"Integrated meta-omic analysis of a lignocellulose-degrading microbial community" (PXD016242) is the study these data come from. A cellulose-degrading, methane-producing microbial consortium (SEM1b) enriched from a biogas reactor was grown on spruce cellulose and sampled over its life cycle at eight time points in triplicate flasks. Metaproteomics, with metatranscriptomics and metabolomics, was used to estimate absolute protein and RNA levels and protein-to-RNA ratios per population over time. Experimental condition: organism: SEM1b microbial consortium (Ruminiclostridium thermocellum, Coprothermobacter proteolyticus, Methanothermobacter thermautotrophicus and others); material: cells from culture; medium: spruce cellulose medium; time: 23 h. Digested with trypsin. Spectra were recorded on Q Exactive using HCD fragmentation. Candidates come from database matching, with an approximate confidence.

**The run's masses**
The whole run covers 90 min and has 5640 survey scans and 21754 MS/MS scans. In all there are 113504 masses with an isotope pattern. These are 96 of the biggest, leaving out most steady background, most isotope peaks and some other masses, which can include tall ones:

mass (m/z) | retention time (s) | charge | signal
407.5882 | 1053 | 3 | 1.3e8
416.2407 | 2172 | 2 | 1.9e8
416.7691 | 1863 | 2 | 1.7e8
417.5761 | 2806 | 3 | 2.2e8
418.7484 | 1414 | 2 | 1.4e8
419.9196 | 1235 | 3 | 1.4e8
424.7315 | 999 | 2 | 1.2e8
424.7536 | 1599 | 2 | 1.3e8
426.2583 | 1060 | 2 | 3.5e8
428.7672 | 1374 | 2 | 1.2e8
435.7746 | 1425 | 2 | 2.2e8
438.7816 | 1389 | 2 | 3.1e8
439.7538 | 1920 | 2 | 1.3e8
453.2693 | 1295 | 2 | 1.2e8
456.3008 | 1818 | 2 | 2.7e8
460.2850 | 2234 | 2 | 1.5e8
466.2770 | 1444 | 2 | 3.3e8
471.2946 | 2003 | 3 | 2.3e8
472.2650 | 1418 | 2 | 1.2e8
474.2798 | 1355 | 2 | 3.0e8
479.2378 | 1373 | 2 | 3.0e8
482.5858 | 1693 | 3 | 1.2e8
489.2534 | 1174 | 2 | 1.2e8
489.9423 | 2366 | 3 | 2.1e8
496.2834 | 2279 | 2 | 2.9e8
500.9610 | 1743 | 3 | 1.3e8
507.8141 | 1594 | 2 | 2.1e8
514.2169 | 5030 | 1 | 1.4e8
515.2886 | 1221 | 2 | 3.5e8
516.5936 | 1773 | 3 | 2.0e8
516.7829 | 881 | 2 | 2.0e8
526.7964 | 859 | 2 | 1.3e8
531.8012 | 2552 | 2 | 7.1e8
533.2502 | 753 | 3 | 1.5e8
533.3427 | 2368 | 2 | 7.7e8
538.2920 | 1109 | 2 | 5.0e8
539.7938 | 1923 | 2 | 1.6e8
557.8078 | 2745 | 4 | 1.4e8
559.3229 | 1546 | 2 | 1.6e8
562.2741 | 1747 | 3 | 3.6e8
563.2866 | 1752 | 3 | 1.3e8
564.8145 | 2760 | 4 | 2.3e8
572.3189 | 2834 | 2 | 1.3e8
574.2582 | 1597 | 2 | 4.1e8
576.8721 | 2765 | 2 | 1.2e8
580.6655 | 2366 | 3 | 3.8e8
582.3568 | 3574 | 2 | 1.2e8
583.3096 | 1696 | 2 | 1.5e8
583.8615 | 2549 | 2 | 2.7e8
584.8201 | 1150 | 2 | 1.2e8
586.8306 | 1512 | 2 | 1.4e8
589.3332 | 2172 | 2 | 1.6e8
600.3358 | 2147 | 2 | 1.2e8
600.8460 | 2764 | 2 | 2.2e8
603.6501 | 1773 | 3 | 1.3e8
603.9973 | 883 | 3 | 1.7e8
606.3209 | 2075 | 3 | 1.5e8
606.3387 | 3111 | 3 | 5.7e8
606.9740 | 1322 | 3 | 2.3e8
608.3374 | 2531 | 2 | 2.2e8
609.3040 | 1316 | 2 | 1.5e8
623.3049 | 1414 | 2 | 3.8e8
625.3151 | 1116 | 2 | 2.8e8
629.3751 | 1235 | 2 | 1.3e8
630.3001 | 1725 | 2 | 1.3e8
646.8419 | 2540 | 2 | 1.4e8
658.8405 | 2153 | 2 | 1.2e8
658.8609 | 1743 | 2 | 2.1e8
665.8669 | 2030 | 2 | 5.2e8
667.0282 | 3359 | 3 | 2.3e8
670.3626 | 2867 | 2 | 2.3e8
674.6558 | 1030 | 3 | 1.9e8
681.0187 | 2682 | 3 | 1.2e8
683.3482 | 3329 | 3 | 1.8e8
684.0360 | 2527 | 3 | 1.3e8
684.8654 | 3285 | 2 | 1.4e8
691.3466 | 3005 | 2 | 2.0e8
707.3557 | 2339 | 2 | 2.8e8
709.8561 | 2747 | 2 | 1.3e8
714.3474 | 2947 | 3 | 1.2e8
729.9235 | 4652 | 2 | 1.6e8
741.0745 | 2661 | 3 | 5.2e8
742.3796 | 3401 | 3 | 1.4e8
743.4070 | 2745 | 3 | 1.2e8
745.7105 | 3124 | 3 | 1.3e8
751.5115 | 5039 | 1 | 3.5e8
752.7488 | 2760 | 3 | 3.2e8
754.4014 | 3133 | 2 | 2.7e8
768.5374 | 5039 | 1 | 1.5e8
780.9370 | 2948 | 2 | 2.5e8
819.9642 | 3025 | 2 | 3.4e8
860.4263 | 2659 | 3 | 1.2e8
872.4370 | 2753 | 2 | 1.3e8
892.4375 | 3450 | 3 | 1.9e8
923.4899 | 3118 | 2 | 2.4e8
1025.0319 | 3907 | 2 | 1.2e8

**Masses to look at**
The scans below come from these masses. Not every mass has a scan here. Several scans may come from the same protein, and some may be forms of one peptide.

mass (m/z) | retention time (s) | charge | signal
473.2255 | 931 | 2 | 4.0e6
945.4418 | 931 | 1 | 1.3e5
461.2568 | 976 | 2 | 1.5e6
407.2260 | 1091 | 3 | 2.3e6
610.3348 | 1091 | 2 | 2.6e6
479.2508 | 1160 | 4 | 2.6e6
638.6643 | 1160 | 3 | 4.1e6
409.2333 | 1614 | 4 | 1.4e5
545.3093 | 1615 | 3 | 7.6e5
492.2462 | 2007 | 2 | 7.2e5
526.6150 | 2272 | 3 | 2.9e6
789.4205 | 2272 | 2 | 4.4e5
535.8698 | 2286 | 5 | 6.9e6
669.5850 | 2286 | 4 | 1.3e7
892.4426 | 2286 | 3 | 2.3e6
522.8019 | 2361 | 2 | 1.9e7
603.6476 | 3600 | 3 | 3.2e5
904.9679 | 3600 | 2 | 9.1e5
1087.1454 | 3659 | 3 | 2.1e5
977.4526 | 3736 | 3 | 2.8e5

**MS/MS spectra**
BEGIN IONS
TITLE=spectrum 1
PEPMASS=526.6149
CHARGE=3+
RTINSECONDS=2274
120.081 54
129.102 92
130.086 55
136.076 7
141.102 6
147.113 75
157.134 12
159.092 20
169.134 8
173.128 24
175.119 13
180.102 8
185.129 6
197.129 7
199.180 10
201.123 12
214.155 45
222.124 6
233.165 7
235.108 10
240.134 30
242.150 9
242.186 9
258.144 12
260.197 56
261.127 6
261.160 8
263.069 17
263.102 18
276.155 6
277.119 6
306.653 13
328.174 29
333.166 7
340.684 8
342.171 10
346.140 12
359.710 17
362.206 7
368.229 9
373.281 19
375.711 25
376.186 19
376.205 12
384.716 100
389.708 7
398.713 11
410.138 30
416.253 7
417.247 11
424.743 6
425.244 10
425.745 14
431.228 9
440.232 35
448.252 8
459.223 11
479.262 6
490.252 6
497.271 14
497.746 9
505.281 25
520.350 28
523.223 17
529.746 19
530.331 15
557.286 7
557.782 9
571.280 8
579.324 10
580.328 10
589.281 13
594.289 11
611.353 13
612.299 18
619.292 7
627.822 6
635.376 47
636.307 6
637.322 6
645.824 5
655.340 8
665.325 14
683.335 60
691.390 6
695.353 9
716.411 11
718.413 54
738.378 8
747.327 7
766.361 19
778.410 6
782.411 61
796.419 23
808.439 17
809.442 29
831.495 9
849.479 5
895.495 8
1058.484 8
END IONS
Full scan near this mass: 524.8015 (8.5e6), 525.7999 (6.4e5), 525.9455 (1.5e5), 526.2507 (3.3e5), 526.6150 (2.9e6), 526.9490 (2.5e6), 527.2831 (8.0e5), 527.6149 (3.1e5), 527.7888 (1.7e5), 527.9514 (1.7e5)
Fragment ions:
y1-H2O: 129.10
y1: 147.11
y6: 782.41
b6: 683.34
y2: 260.20
y1-NH3: 130.09
y6-CH4SO: 718.41
Imm-F: 120.08
y5: 635.38
b2: 240.13
internal-M[+15.9949]DF: 410.14
y4: 520.35
parent-CH4SO^3: 505.28
b7: 796.42
internal-DFL: 376.19
b9^2: 529.75
y3: 373.28
b5: 612.30
internal-LM[+15.9949]DF: 523.22
b4: 497.27
b6-H2O: 665.33
b5^2: 306.65
b7^2: 398.71
b5-H2O: 594.29
b6^2: 342.17
b3: 368.23
y2-H2O: 242.19
y7-CH4SO: 831.50
b9: 1058.48
a6: 655.34
y7^2: 448.25
y7: 895.50
b7-H2O^2: 389.71
b6-H2O^2: 333.17
y7-CH4SO^2: 416.25
b7-H2O: 778.41
b4-H2O: 479.26
b2-H2O: 222.12
Suggested sequence: [-17.0265]-QKKEDALM[+15.9949]DFLLK (prob. 99%)
Source protein: DUF1911 domain-containing protein (Cthe_1196, A3DEP9, Acetivibrio thermocellus)

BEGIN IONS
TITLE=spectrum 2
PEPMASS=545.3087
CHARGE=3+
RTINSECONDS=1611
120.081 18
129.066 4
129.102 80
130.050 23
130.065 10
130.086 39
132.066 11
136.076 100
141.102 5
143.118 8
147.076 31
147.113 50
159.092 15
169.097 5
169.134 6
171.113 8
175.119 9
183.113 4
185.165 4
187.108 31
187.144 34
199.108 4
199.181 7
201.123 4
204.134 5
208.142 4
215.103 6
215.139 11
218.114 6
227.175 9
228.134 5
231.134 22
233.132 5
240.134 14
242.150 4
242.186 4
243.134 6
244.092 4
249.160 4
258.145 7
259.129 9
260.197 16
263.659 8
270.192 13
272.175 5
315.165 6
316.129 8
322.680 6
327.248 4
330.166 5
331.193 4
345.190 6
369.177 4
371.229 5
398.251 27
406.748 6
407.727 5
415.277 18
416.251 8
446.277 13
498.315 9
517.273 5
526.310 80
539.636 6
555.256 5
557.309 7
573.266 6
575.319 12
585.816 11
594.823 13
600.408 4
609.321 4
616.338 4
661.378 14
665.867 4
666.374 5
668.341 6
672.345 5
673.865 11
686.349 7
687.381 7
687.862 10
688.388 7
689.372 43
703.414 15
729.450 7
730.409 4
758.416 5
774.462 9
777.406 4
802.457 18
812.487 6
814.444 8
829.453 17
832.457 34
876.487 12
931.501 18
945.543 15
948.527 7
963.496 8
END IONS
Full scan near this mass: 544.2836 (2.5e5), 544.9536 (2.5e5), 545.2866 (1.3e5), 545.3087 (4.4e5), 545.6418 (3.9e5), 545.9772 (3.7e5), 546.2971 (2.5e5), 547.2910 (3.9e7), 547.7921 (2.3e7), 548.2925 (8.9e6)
Fragment ions:
Imm-Y: 136.08
y1-H2O: 129.10
b4: 526.31
y1: 147.11
b5: 689.37
y1-NH3: 130.09
y6: 832.46
b3: 398.25
b7: 931.50
b6: 802.46
y2: 260.20
y5: 703.41
y7: 945.54
Imm-W: 159.09
internal-EK-H2O: 240.13
a5: 661.38
b9^2: 594.82
b2: 270.19
y3: 446.28
y4: 575.32
y10-H2O^2: 673.87
b9-H2O^2: 585.82
internal-IE-CO: 215.14
b10^2: 687.86
a4: 498.32
a6: 774.46
b4^2: 263.66
internal-EW: 316.13
y6-H2O: 814.44
y4-H2O: 557.31
internal-EK: 258.15
internal-IE: 243.13
parent-NH3^3: 539.64
b5^2: 345.19
internal-EKEW: 573.27
b5-NH3: 672.35
y6-H2O^2: 407.73
internal-IEK: 371.23
y2-H2O: 242.19
internal-LQ: 242.15
Suggested sequence: RLQQYIEKEWIK (prob. 99%)
Source protein: DUF1911 domain-containing protein (Cthe_1196, A3DEP9, Acetivibrio thermocellus)

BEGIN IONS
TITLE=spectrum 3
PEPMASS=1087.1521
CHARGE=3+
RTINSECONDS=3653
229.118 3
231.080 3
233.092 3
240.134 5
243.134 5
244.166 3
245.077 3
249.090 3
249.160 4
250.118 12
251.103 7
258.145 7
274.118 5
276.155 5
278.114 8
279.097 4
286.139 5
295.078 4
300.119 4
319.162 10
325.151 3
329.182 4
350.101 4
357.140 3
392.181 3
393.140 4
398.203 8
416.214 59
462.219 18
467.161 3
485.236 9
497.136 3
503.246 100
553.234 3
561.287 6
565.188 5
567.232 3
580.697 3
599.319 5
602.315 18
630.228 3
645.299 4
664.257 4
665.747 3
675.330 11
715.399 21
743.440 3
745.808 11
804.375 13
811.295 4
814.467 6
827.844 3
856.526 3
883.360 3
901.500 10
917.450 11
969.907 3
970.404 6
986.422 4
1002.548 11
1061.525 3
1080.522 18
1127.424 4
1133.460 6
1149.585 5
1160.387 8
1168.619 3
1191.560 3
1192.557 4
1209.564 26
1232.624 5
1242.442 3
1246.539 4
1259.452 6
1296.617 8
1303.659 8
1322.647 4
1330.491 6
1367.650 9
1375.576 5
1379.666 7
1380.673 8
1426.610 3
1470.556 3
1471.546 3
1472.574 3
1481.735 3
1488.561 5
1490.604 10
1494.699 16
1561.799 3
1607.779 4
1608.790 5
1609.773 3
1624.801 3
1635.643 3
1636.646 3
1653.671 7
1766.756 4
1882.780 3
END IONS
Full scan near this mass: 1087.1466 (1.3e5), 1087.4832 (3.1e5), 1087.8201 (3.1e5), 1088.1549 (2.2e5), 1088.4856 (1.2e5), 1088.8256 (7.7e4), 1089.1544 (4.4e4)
Fragment ions:
y10: 1209.56
y4: 462.22
y9: 1080.52
y7: 804.38
y6: 675.33
b13^2: 745.81
y8: 917.45
b13: 1490.60
y12+i: 1380.67
b2: 251.10
y12: 1379.67
y2-H2O: 258.15
b14: 1653.67
b10: 1133.46
y5: 561.29
b12: 1375.58
internal-VGE: 286.14
y2: 276.16
b11: 1246.54
b15: 1766.76
y10-H2O+i: 1192.56
b9: 986.42
b6: 645.30
y11: 1322.65
internal-DYL: 392.18
b13-CH4SO: 1426.61
b2-H2O: 233.09
y10-H2O: 1191.56
b10^2: 567.23
Suggested sequence: YSLGSHPDEM[+15.9949]IEDYLNGIEYLENVGEEK (prob. 90%)
Source protein: DUF1911 domain-containing protein (Cthe_1196, A3DEP9, Acetivibrio thermocellus)

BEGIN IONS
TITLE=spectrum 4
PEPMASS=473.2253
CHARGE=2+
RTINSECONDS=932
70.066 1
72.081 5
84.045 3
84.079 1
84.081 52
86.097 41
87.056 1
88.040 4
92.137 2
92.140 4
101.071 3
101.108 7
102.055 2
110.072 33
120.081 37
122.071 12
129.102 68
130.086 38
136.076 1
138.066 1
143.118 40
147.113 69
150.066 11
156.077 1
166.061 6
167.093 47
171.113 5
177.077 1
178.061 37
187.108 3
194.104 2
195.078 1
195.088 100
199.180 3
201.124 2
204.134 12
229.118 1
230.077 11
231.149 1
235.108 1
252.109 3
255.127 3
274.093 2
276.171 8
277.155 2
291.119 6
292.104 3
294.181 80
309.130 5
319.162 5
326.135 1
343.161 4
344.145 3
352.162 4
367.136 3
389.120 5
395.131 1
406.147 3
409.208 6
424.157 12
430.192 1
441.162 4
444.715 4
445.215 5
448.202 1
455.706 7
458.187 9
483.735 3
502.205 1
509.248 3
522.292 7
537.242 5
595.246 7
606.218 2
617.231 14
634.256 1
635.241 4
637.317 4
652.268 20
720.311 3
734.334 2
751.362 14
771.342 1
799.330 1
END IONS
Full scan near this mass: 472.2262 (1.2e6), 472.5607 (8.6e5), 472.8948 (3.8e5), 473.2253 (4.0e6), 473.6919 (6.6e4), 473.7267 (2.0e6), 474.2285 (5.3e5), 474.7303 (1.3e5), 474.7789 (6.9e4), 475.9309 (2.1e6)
Fragment ions:
b2: 195.09
y2: 294.18
y1: 147.11
y1-H2O: 129.10
Imm-K-NH3: 84.08
a2: 167.09
Imm-L/I: 86.10
y1-NH3: 130.09
Imm-F: 120.08
Imm-H: 110.07
b6: 652.27
y6: 751.36
b4: 424.16
internal-ND: 230.08
internal-NDLD: 458.19
y2-H2O: 276.17
Imm-K: 101.11
y4: 522.29
b3-H2O: 291.12
y3: 409.21
b3: 309.13
y7^2+i: 445.22
y5^2: 319.16
b5: 537.24
internal-NDL: 343.16
y7^2: 444.72
y5: 637.32
Imm-D: 88.04
b6-NH3: 635.24
b3-NH3: 292.10
a5: 509.25
internal-HN: 252.11
internal-DLD: 344.15
internal-HND: 367.14
b4-H2O: 406.15
internal-DL-CO: 201.12
y6-NH3: 734.33
y2-NH3: 277.16
internal-DL: 229.12
b2-H2O: 177.08
a7: 771.34
b6-H2O: 634.26
b7: 799.33
Imm-N: 87.06
Suggested sequence: GHNDLDFK (prob. 99%)
Source protein: DUF1911 domain-containing protein (Cthe_1196, A3DEP9, Acetivibrio thermocellus)

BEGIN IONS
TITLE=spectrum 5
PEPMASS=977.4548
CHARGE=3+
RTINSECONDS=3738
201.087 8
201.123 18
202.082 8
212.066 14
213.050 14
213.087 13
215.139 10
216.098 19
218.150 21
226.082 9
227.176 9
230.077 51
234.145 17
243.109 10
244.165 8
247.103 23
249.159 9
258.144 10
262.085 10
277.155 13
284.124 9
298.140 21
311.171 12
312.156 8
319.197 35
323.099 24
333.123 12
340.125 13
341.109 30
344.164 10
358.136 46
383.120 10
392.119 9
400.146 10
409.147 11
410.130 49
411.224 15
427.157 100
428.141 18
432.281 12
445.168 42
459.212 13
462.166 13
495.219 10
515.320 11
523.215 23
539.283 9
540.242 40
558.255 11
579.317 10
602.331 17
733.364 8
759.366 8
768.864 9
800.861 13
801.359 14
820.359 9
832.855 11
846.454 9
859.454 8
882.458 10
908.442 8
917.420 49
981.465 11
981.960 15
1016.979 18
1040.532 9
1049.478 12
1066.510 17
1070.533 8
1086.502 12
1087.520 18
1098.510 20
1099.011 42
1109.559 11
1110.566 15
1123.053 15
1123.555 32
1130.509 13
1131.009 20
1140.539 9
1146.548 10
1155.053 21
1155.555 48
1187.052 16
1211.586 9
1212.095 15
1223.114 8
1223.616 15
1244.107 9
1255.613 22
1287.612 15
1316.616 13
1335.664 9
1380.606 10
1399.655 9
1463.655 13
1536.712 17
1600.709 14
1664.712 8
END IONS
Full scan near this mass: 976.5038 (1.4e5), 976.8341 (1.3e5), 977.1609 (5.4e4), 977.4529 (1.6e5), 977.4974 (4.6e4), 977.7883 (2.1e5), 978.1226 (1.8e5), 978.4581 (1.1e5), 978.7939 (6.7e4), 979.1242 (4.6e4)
Fragment ions:
b4-H2O: 427.16
b2: 230.08
y19-CH4SO^2+i: 1155.56
b3: 358.14
b4: 445.17
y18-CH4SO^2+i: 1099.01
b5-H2O: 540.24
y3: 319.20
b3-NH3: 341.11
y2: 218.15
y19-CH4SO^2: 1155.05
y18^2+i: 1131.01
y18-CH4SO^2: 1098.51
y2-NH3: 201.12
b4-NH3: 428.14
y19^2: 1187.05
b2-NH3: 213.05
y13-CH4SO^2+i: 801.36
y13-CH4SO: 1600.71
b2-H2O: 212.07
y18^2: 1130.51
y13-CH4SO^2: 800.86
y12-CH4SO: 1463.66
b3-H2O: 340.13
y4: 432.28
y5-CH4SO: 515.32
b5: 558.26
y13^2: 832.86
y5: 579.32
y23-NH3^2: 1399.66
a2: 202.08
y8-CH4SO: 859.45
y13: 1664.71
Suggested sequence: DNQSIIYATFLHMFM[+31.9898]YNTEM[+15.9949]LTAK (prob. 30%); alternatively DNQSIIYATFLHM[+31.9898]FMYNTEM[+15.9949]LTAK (prob. 5%)
The fragments leave the site open.
Source protein: DUF1911 domain-containing protein (Cthe_1196, A3DEP9, Acetivibrio thermocellus), if the peptide is right

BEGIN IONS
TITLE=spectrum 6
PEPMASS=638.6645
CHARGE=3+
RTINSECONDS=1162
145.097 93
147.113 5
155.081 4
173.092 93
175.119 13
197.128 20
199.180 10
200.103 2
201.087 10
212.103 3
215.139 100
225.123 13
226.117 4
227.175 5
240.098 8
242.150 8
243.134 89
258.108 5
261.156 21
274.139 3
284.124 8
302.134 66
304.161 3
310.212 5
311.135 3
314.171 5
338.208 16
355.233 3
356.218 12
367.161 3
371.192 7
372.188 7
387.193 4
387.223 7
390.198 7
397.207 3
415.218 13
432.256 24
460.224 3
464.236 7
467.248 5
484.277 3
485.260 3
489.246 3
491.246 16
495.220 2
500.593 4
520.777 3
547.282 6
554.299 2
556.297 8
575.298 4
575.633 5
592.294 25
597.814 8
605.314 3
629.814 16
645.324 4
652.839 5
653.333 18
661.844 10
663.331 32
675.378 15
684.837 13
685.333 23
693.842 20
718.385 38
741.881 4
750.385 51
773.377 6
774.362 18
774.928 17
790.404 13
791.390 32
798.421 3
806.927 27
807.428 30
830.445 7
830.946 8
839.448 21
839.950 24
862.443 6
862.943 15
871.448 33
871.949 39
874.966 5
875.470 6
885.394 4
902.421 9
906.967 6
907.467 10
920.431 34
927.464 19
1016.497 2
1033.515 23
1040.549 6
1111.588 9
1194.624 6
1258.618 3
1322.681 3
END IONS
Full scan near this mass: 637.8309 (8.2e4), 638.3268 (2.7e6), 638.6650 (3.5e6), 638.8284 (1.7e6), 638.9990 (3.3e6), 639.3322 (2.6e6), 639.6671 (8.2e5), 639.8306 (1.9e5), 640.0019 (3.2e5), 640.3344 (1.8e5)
Fragment ions:
internal-EI-CO: 215.14
b2: 173.09
a2: 145.10
internal-EI: 243.13
b3: 302.13
y12^2: 750.39
y14^2+i: 871.95
y12-CH4SO^2: 718.39
y14^2: 871.45
y13^2+i: 807.43
y13^2: 806.93
y3: 432.26
y14-CH4SO^2+i: 839.95
y11-NH3^2: 685.33
y14-CH4SO^2: 839.45
y11^2: 693.84
y7: 927.46
y13-CH4SO^2: 774.93
internal-EII-H2O: 338.21
y10^2: 629.81
y5: 675.38
y14-NH3^2: 862.94
internal-EI-H2O: 225.12
y6: 790.40
y11-H2O^2: 684.84
b4: 415.22
internal-EII: 356.22
internal-AE: 201.09
y15^2+i: 907.47
internal-II-CO: 199.18
y11-CH4SO^2: 661.84
y9: 1111.59
b3-H2O: 284.12
internal-IQ: 242.15
y9^2: 556.30
y10-CH4SO^2: 597.81
y7^2: 464.24
a4: 387.22
y15-CH4SO^2+i: 875.47
y8: 1040.55
y14-H2O^2: 862.44
y10-CH4SO: 1194.62
y6-NH3: 773.38
y15^2: 906.97
y4: 547.28
y15-CH4SO^2: 874.97
internal-AEI: 314.17
y1: 147.11
internal-II: 227.18
b2-H2O: 155.08
y6-NH3^2: 387.19
y13-NH3^2: 798.42
y10: 1258.62
internal-IQM[+15.9949]A: 460.22
y11-CH4SO: 1322.68
a3: 274.14
y8^2: 520.78
internal-IIQ: 355.23
b4-H2O: 397.21
internal-EIIQ: 484.28
Suggested sequence: TAEIIQM[+15.9949]ALHDKDREK (prob. 99%)
Source protein: DUF1911 domain-containing protein (Cthe_1196, A3DEP9, Acetivibrio thermocellus)

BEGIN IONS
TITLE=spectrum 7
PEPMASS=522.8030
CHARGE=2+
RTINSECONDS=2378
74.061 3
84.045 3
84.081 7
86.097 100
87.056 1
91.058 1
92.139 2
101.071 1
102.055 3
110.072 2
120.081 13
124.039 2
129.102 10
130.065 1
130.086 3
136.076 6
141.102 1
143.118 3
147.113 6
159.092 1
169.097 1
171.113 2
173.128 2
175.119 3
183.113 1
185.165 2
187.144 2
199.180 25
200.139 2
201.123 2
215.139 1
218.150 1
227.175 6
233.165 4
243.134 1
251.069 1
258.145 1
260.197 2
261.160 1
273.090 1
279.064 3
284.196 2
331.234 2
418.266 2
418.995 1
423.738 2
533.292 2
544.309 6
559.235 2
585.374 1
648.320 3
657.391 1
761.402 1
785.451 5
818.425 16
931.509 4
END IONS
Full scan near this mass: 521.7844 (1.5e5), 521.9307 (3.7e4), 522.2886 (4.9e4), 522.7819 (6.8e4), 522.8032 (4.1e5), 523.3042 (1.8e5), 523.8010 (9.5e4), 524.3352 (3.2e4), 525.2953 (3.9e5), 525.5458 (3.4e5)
Fragment ions:
Imm-L/I: 86.10
a2: 199.18
y8: 818.43
y1-H2O: 129.10
Imm-K-NH3: 84.08
y1: 147.11
b2: 227.18
y9: 931.51
y1-NH3: 130.09
internal-LG-CO: 143.12
y6: 648.32
internal-LG: 171.11
y4: 418.27
y2: 260.20
y5: 533.29
y3: 331.23
b3: 284.20
y5-H2O^2: 258.15
y7: 761.40
Suggested sequence: ILGLDDSALK (prob. 99%)
Source protein: DUF1911 domain-containing protein (Cthe_1196, A3DEP9, Acetivibrio thermocellus)

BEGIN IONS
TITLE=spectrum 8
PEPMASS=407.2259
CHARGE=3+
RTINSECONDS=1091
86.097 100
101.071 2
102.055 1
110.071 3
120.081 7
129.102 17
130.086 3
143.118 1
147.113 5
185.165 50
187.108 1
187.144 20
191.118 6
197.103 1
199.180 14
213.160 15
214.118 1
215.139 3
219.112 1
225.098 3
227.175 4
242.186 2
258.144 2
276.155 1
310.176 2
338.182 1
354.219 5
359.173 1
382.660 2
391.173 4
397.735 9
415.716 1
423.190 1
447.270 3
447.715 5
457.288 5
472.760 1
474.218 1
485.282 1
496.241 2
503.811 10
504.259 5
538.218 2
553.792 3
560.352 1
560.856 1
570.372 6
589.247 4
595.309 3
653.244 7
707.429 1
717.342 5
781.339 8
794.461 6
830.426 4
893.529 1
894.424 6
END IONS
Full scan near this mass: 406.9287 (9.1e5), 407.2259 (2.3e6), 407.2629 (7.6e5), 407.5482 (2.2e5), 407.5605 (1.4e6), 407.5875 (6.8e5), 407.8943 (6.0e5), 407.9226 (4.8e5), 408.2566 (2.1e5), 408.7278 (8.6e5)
Fragment ions:
Imm-L/I: 86.10
a2: 185.17
y1-H2O: 129.10
b2: 213.16
internal-IL-CO: 199.18
y6: 781.34
y5: 653.24
y7: 894.42
y7^2: 447.72
y6-CH4SO: 717.34
y8^2: 504.26
y1: 147.11
internal-IL: 227.18
y6^2: 391.17
y7-CH4SO: 830.43
y5-CH4SO: 589.25
y1-NH3: 130.09
y9^2: 553.79
y6-NH3^2: 382.66
y4: 538.22
internal-LK: 242.19
y2-H2O: 258.14
y7-CH4SO^2: 415.72
y2: 276.16
b8^2: 472.76
Imm-E: 102.06
y3: 423.19
y4-CH4SO: 474.22
y6-CH4SO^2: 359.17
Suggested sequence: IVILKDDM[+15.9949]EK (prob. 98%)
Source protein: DUF1911 domain-containing protein (Cthe_1196, A3DEP9, Acetivibrio thermocellus)
Probable second peptide in the scan: TILVSHLGRPK, charge 3, m/z 407.59; its peaks: b2 215.14, y4 457.29, y5 570.37, y6 707.43, y7 794.46, y8 893.53

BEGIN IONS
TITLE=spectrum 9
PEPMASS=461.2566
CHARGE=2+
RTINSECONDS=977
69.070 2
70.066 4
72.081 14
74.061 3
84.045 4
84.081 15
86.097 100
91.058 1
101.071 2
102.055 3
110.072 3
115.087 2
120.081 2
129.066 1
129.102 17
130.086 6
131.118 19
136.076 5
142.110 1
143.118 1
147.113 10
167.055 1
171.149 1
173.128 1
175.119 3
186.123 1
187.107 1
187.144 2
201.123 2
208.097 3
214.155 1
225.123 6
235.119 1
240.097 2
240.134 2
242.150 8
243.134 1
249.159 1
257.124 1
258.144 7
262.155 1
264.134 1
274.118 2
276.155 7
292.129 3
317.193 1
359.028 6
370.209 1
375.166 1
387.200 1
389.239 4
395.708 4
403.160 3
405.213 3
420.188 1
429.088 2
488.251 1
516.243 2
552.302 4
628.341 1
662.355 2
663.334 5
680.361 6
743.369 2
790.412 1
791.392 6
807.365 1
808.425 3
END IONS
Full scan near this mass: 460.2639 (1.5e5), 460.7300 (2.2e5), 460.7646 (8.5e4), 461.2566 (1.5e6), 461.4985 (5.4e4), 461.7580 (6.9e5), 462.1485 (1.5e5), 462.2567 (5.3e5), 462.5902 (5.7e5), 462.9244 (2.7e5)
Fragment ions:
Imm-L/I: 86.10
y1-H2O: 129.10
Imm-K-NH3: 84.08
y1: 147.11
b2: 242.15
y2: 276.16
y2-H2O: 258.14
b2-NH3: 225.12
y1-NH3: 130.09
y6-NH3: 791.39
y5: 680.36
Imm-Y: 136.08
y5-NH3: 663.33
y4: 552.30
y3: 389.24
y6-H2O^2: 395.71
Imm-E-H2O: 84.05
Imm-E: 102.06
y6: 808.43
internal-QY: 292.13
internal-QYI: 405.21
y5-H2O: 662.36
Imm-Q: 101.07
b4-NH3: 516.24
internal-QY-CO: 264.13
internal-IE: 243.13
a2: 214.16
y6-H2O: 790.41
b5-H2O: 628.34
internal-QQY: 420.19
internal-QQ: 257.12
b3: 370.21
Suggested sequence: LQQYIEK (prob. 99%)
Source protein: DUF1911 domain-containing protein (Cthe_1196, A3DEP9, Acetivibrio thermocellus)

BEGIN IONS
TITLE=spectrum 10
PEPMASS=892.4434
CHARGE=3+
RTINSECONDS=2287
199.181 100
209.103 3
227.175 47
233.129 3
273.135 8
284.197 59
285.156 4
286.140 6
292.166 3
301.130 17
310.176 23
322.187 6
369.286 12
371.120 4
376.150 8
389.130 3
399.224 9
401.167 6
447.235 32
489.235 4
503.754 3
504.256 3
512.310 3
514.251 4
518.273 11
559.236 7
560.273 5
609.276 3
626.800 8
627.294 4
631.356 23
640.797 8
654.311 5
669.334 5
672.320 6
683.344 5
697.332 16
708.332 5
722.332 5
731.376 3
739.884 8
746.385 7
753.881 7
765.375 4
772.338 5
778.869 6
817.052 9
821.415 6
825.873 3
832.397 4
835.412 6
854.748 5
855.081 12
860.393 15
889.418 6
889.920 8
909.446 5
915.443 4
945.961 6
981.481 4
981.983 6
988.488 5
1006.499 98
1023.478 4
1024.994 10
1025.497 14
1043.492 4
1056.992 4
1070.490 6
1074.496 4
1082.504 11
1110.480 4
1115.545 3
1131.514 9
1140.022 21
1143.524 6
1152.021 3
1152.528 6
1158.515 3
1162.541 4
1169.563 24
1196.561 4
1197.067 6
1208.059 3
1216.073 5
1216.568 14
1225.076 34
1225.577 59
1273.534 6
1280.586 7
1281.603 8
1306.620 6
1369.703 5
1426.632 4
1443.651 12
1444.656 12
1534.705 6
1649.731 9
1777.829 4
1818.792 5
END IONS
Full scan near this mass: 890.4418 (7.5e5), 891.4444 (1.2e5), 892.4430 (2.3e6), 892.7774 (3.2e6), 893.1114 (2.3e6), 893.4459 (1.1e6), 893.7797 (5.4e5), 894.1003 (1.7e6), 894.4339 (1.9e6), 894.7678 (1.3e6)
Against scan 7, this peptide measures about 1630.72 Da heavier. The peaks in common include that scan's b2 and b3. Moved by the same mass: that scan's y1 to 1777.83 (y14 here).
Fragment ions:
a2: 199.18
y8: 1006.50
b3: 284.20
y21^2+i: 1225.58
b2: 227.18
y21^2: 1225.08
y3: 447.24
y9: 1169.56
y5: 631.36
y2: 310.18
y19^2: 1140.02
internal-HY: 301.13
internal-PYDLAH: 697.33
y17^2+i: 1025.50
y21-NH3^2: 1216.57
y22^3+i: 855.08
y18^2: 1082.50
y4: 518.27
y17^2: 1024.99
y21^3: 817.05
y19-NH3^2: 1131.51
y13: 1649.73
internal-LGLD: 399.22
internal-PYD: 376.15
internal-HY-CO: 273.14
y14^2+i: 889.92
b14^2: 753.88
y6: 746.39
y9-NH3: 1152.53
y12: 1534.71
y10: 1306.62
y15^2: 945.96
y14^2: 889.42
y20^2+i: 1197.07
internal-GLDD: 401.17
b15^2: 835.41
y16^2+i: 981.98
internal-GLD: 286.14
internal-LAH: 322.19
y7: 909.45
y21-H2O^2: 1216.07
y8-H2O: 988.49
b13: 1369.70
internal-PYDLA: 560.27
y22^3: 854.75
internal-PYDL: 489.24
y16^2: 981.48
y14: 1777.83
y20^2: 1196.56
internal-AH: 209.10
y8^2+i: 504.26
internal-DDSA: 389.13
b5: 512.31
y2-H2O: 292.17
y8^2: 503.75
Suggested sequence: ILGLDDSALKDNNHYPYDLAHYK (prob. 99%)
Source protein: DUF1911 domain-containing protein (Cthe_1196, A3DEP9, Acetivibrio thermocellus)

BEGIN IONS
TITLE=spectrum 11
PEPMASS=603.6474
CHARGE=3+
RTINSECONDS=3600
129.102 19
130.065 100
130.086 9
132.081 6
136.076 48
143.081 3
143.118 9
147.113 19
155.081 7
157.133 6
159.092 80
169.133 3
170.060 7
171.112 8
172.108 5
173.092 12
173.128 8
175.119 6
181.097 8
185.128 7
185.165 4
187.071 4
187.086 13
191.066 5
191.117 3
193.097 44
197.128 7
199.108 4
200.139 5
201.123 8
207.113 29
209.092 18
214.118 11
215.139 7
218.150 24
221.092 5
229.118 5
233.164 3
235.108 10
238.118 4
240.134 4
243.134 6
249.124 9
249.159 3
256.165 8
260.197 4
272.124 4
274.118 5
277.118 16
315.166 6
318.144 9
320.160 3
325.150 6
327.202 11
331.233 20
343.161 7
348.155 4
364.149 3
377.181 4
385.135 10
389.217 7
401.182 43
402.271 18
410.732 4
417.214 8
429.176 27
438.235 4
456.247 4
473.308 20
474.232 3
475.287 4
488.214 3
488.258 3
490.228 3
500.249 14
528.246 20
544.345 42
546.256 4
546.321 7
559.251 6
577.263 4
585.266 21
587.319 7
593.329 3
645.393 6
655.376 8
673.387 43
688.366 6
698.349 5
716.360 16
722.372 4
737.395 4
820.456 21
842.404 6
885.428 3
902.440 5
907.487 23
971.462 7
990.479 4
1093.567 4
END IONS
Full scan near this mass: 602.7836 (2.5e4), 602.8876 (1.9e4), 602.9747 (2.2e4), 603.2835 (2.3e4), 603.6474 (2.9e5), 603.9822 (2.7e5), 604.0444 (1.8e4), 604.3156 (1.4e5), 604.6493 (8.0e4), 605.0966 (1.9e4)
Fragment ions:
Imm-W: 159.09
Imm-Y: 136.08
internal-GY-CO: 193.10
y7: 673.39
y6: 544.35
internal-SF-CO: 207.11
b4-H2O: 429.18
y2: 218.15
y9: 907.49
b6-H2O: 585.27
y8: 820.46
y3: 331.23
b5-H2O: 528.25
y5: 473.31
y1-H2O: 129.10
y1: 147.11
y4: 402.27
b2-H2O: 209.09
b7: 716.36
internal-FE: 277.12
internal-AAAL: 327.20
internal-AAA: 214.12
internal-SF: 235.11
internal-FE-CO: 249.12
internal-GL-CO: 143.12
internal-PGY: 318.14
y1-NH3: 130.09
y2-NH3: 201.12
y7-H2O: 655.38
internal-PGYV: 417.21
internal-GL: 171.11
internal-AAL: 256.17
internal-AL: 185.13
internal-EAAA: 343.16
internal-PGYVGL: 587.32
internal-PG: 155.08
b9-H2O: 971.46
a7: 688.37
internal-AL-CO: 157.13
b8: 902.44
internal-GY: 221.09
y2-H2O: 200.14
b7-H2O: 698.35
internal-WS: 274.12
y8^2: 410.73
y10: 1093.57
internal-FEA: 348.16
b5: 546.26
internal-EAA: 272.12
internal-GYVG: 377.18
a2: 199.11
internal-AA: 143.08
internal-SFE: 364.15
internal-GYV: 320.16
internal-PGYVG: 474.23
Suggested sequence: EPGYVGLWSFEAAALAK (prob. 99%)
Source protein: DUF1911 domain-containing protein (Cthe_1196, A3DEP9, Acetivibrio thermocellus)

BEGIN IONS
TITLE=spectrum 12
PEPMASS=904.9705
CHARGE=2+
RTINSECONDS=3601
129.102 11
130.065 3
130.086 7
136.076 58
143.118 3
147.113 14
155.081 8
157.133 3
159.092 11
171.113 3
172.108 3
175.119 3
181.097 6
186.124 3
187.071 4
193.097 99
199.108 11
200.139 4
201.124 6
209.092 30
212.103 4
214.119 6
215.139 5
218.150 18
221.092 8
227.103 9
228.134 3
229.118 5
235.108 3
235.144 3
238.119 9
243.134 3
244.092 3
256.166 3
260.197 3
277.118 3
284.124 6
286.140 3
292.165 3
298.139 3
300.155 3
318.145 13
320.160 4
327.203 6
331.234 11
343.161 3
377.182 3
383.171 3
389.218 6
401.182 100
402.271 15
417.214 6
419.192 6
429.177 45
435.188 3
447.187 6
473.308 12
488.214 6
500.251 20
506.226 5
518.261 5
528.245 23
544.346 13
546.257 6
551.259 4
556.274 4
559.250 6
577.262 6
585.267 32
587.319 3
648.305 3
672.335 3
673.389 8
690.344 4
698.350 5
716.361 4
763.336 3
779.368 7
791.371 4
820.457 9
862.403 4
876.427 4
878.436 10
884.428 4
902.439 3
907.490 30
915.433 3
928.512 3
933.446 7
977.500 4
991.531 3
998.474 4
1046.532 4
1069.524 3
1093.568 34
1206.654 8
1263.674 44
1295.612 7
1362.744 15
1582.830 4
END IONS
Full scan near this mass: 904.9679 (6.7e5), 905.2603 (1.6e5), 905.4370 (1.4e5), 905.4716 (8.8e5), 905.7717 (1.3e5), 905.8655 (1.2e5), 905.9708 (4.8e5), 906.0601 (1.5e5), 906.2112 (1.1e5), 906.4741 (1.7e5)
Same neutral mass as scan 11, at another charge and at about the same time. Shared peaks include scan 11's y3, y4, y5, y6, y7, y8, y9 and y10.
Fragment ions:
internal-GY-CO: 193.10
Imm-Y: 136.08
b4-H2O: 429.18
y12: 1263.67
y10: 1093.57
b6-H2O: 585.27
b2-H2O: 209.09
y9: 907.49
b5-H2O: 528.25
y2: 218.15
y4: 402.27
y13: 1362.74
y1: 147.11
internal-PGY: 318.15
y6: 544.35
y5: 473.31
y1-H2O: 129.10
Imm-W: 159.09
a2: 199.11
y3: 331.23
b2: 227.10
y8: 820.46
internal-GY: 221.09
y11: 1206.65
y7: 673.39
internal-PG: 155.08
y1-NH3: 130.09
b5: 546.26
internal-AAAL: 327.20
internal-PGYV: 417.21
b4: 447.19
internal-AAA: 214.12
y2-NH3: 201.12
a4: 419.19
b3: 284.12
a5: 518.26
b7-H2O: 698.35
b8-H2O: 884.43
internal-GYV: 320.16
b7: 716.36
y2-H2O: 200.14
y15: 1582.83
internal-EAAA: 343.16
internal-AAL: 256.17
internal-SF: 235.11
b8: 902.44
internal-GL-CO: 143.12
internal-SFEA: 435.19
internal-PGYVGL: 587.32
internal-FE: 277.12
internal-GL: 171.11
internal-GYVG: 377.18
Suggested sequence: EPGYVGLWSFEAAALAK (prob. 99%)
Source protein: DUF1911 domain-containing protein (Cthe_1196, A3DEP9, Acetivibrio thermocellus)

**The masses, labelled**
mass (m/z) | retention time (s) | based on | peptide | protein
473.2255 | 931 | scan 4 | GHNDLDFK | DUF1911 domain-containing protein (A3DEP9)
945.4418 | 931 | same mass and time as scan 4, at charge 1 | GHNDLDFK | DUF1911 domain-containing protein (A3DEP9)
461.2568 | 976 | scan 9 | LQQYIEK | DUF1911 domain-containing protein (A3DEP9)
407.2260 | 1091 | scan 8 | IVILKDDM[+15.9949]EK | DUF1911 domain-containing protein (A3DEP9)
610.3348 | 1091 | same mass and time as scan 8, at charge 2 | IVILKDDM[+15.9949]EK | DUF1911 domain-containing protein (A3DEP9)
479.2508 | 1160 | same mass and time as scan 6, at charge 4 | TAEIIQM[+15.9949]ALHDKDREK | DUF1911 domain-containing protein (A3DEP9)
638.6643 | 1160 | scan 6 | TAEIIQM[+15.9949]ALHDKDREK | DUF1911 domain-containing protein (A3DEP9)
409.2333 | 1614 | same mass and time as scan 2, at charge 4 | RLQQYIEKEWIK | DUF1911 domain-containing protein (A3DEP9)
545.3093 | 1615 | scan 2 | RLQQYIEKEWIK | DUF1911 domain-containing protein (A3DEP9)
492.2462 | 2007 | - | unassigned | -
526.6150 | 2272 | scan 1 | [-17.0265]-QKKEDALM[+15.9949]DFLLK | DUF1911 domain-containing protein (A3DEP9)
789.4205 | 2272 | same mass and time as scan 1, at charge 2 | [-17.0265]-QKKEDALM[+15.9949]DFLLK | DUF1911 domain-containing protein (A3DEP9)
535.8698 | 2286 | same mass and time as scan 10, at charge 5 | ILGLDDSALKDNNHYPYDLAHYK | DUF1911 domain-containing protein (A3DEP9)
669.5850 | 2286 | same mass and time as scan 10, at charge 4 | ILGLDDSALKDNNHYPYDLAHYK | DUF1911 domain-containing protein (A3DEP9)
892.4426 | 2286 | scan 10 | ILGLDDSALKDNNHYPYDLAHYK | DUF1911 domain-containing protein (A3DEP9)
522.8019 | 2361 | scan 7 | ILGLDDSALK | DUF1911 domain-containing protein (A3DEP9)
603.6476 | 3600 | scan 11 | EPGYVGLWSFEAAALAK | DUF1911 domain-containing protein (A3DEP9)
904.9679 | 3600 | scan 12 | EPGYVGLWSFEAAALAK | DUF1911 domain-containing protein (A3DEP9)
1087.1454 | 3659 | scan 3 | YSLGSHPDEM[+15.9949]IEDYLNGIEYLENVGEEK | DUF1911 domain-containing protein (A3DEP9)
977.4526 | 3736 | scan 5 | DNQSIIYATFLHMFM[+31.9898]YNTEM[+15.9949]LTAK (only a guess) | DUF1911 domain-containing protein (A3DEP9), if the peptide is right

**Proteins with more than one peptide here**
- Scans 1, 2, 3, 4, 6, 7, 8, 9, 10, 11 and 12: 10 peptides of DUF1911 domain-containing protein (Cthe_1196, A3DEP9, Acetivibrio thermocellus). These scans cover residues 29-38, 70-97, 130-142, 164-179, 183-202 and 207-246 of its 412 residues. Scan 5 may belong here too.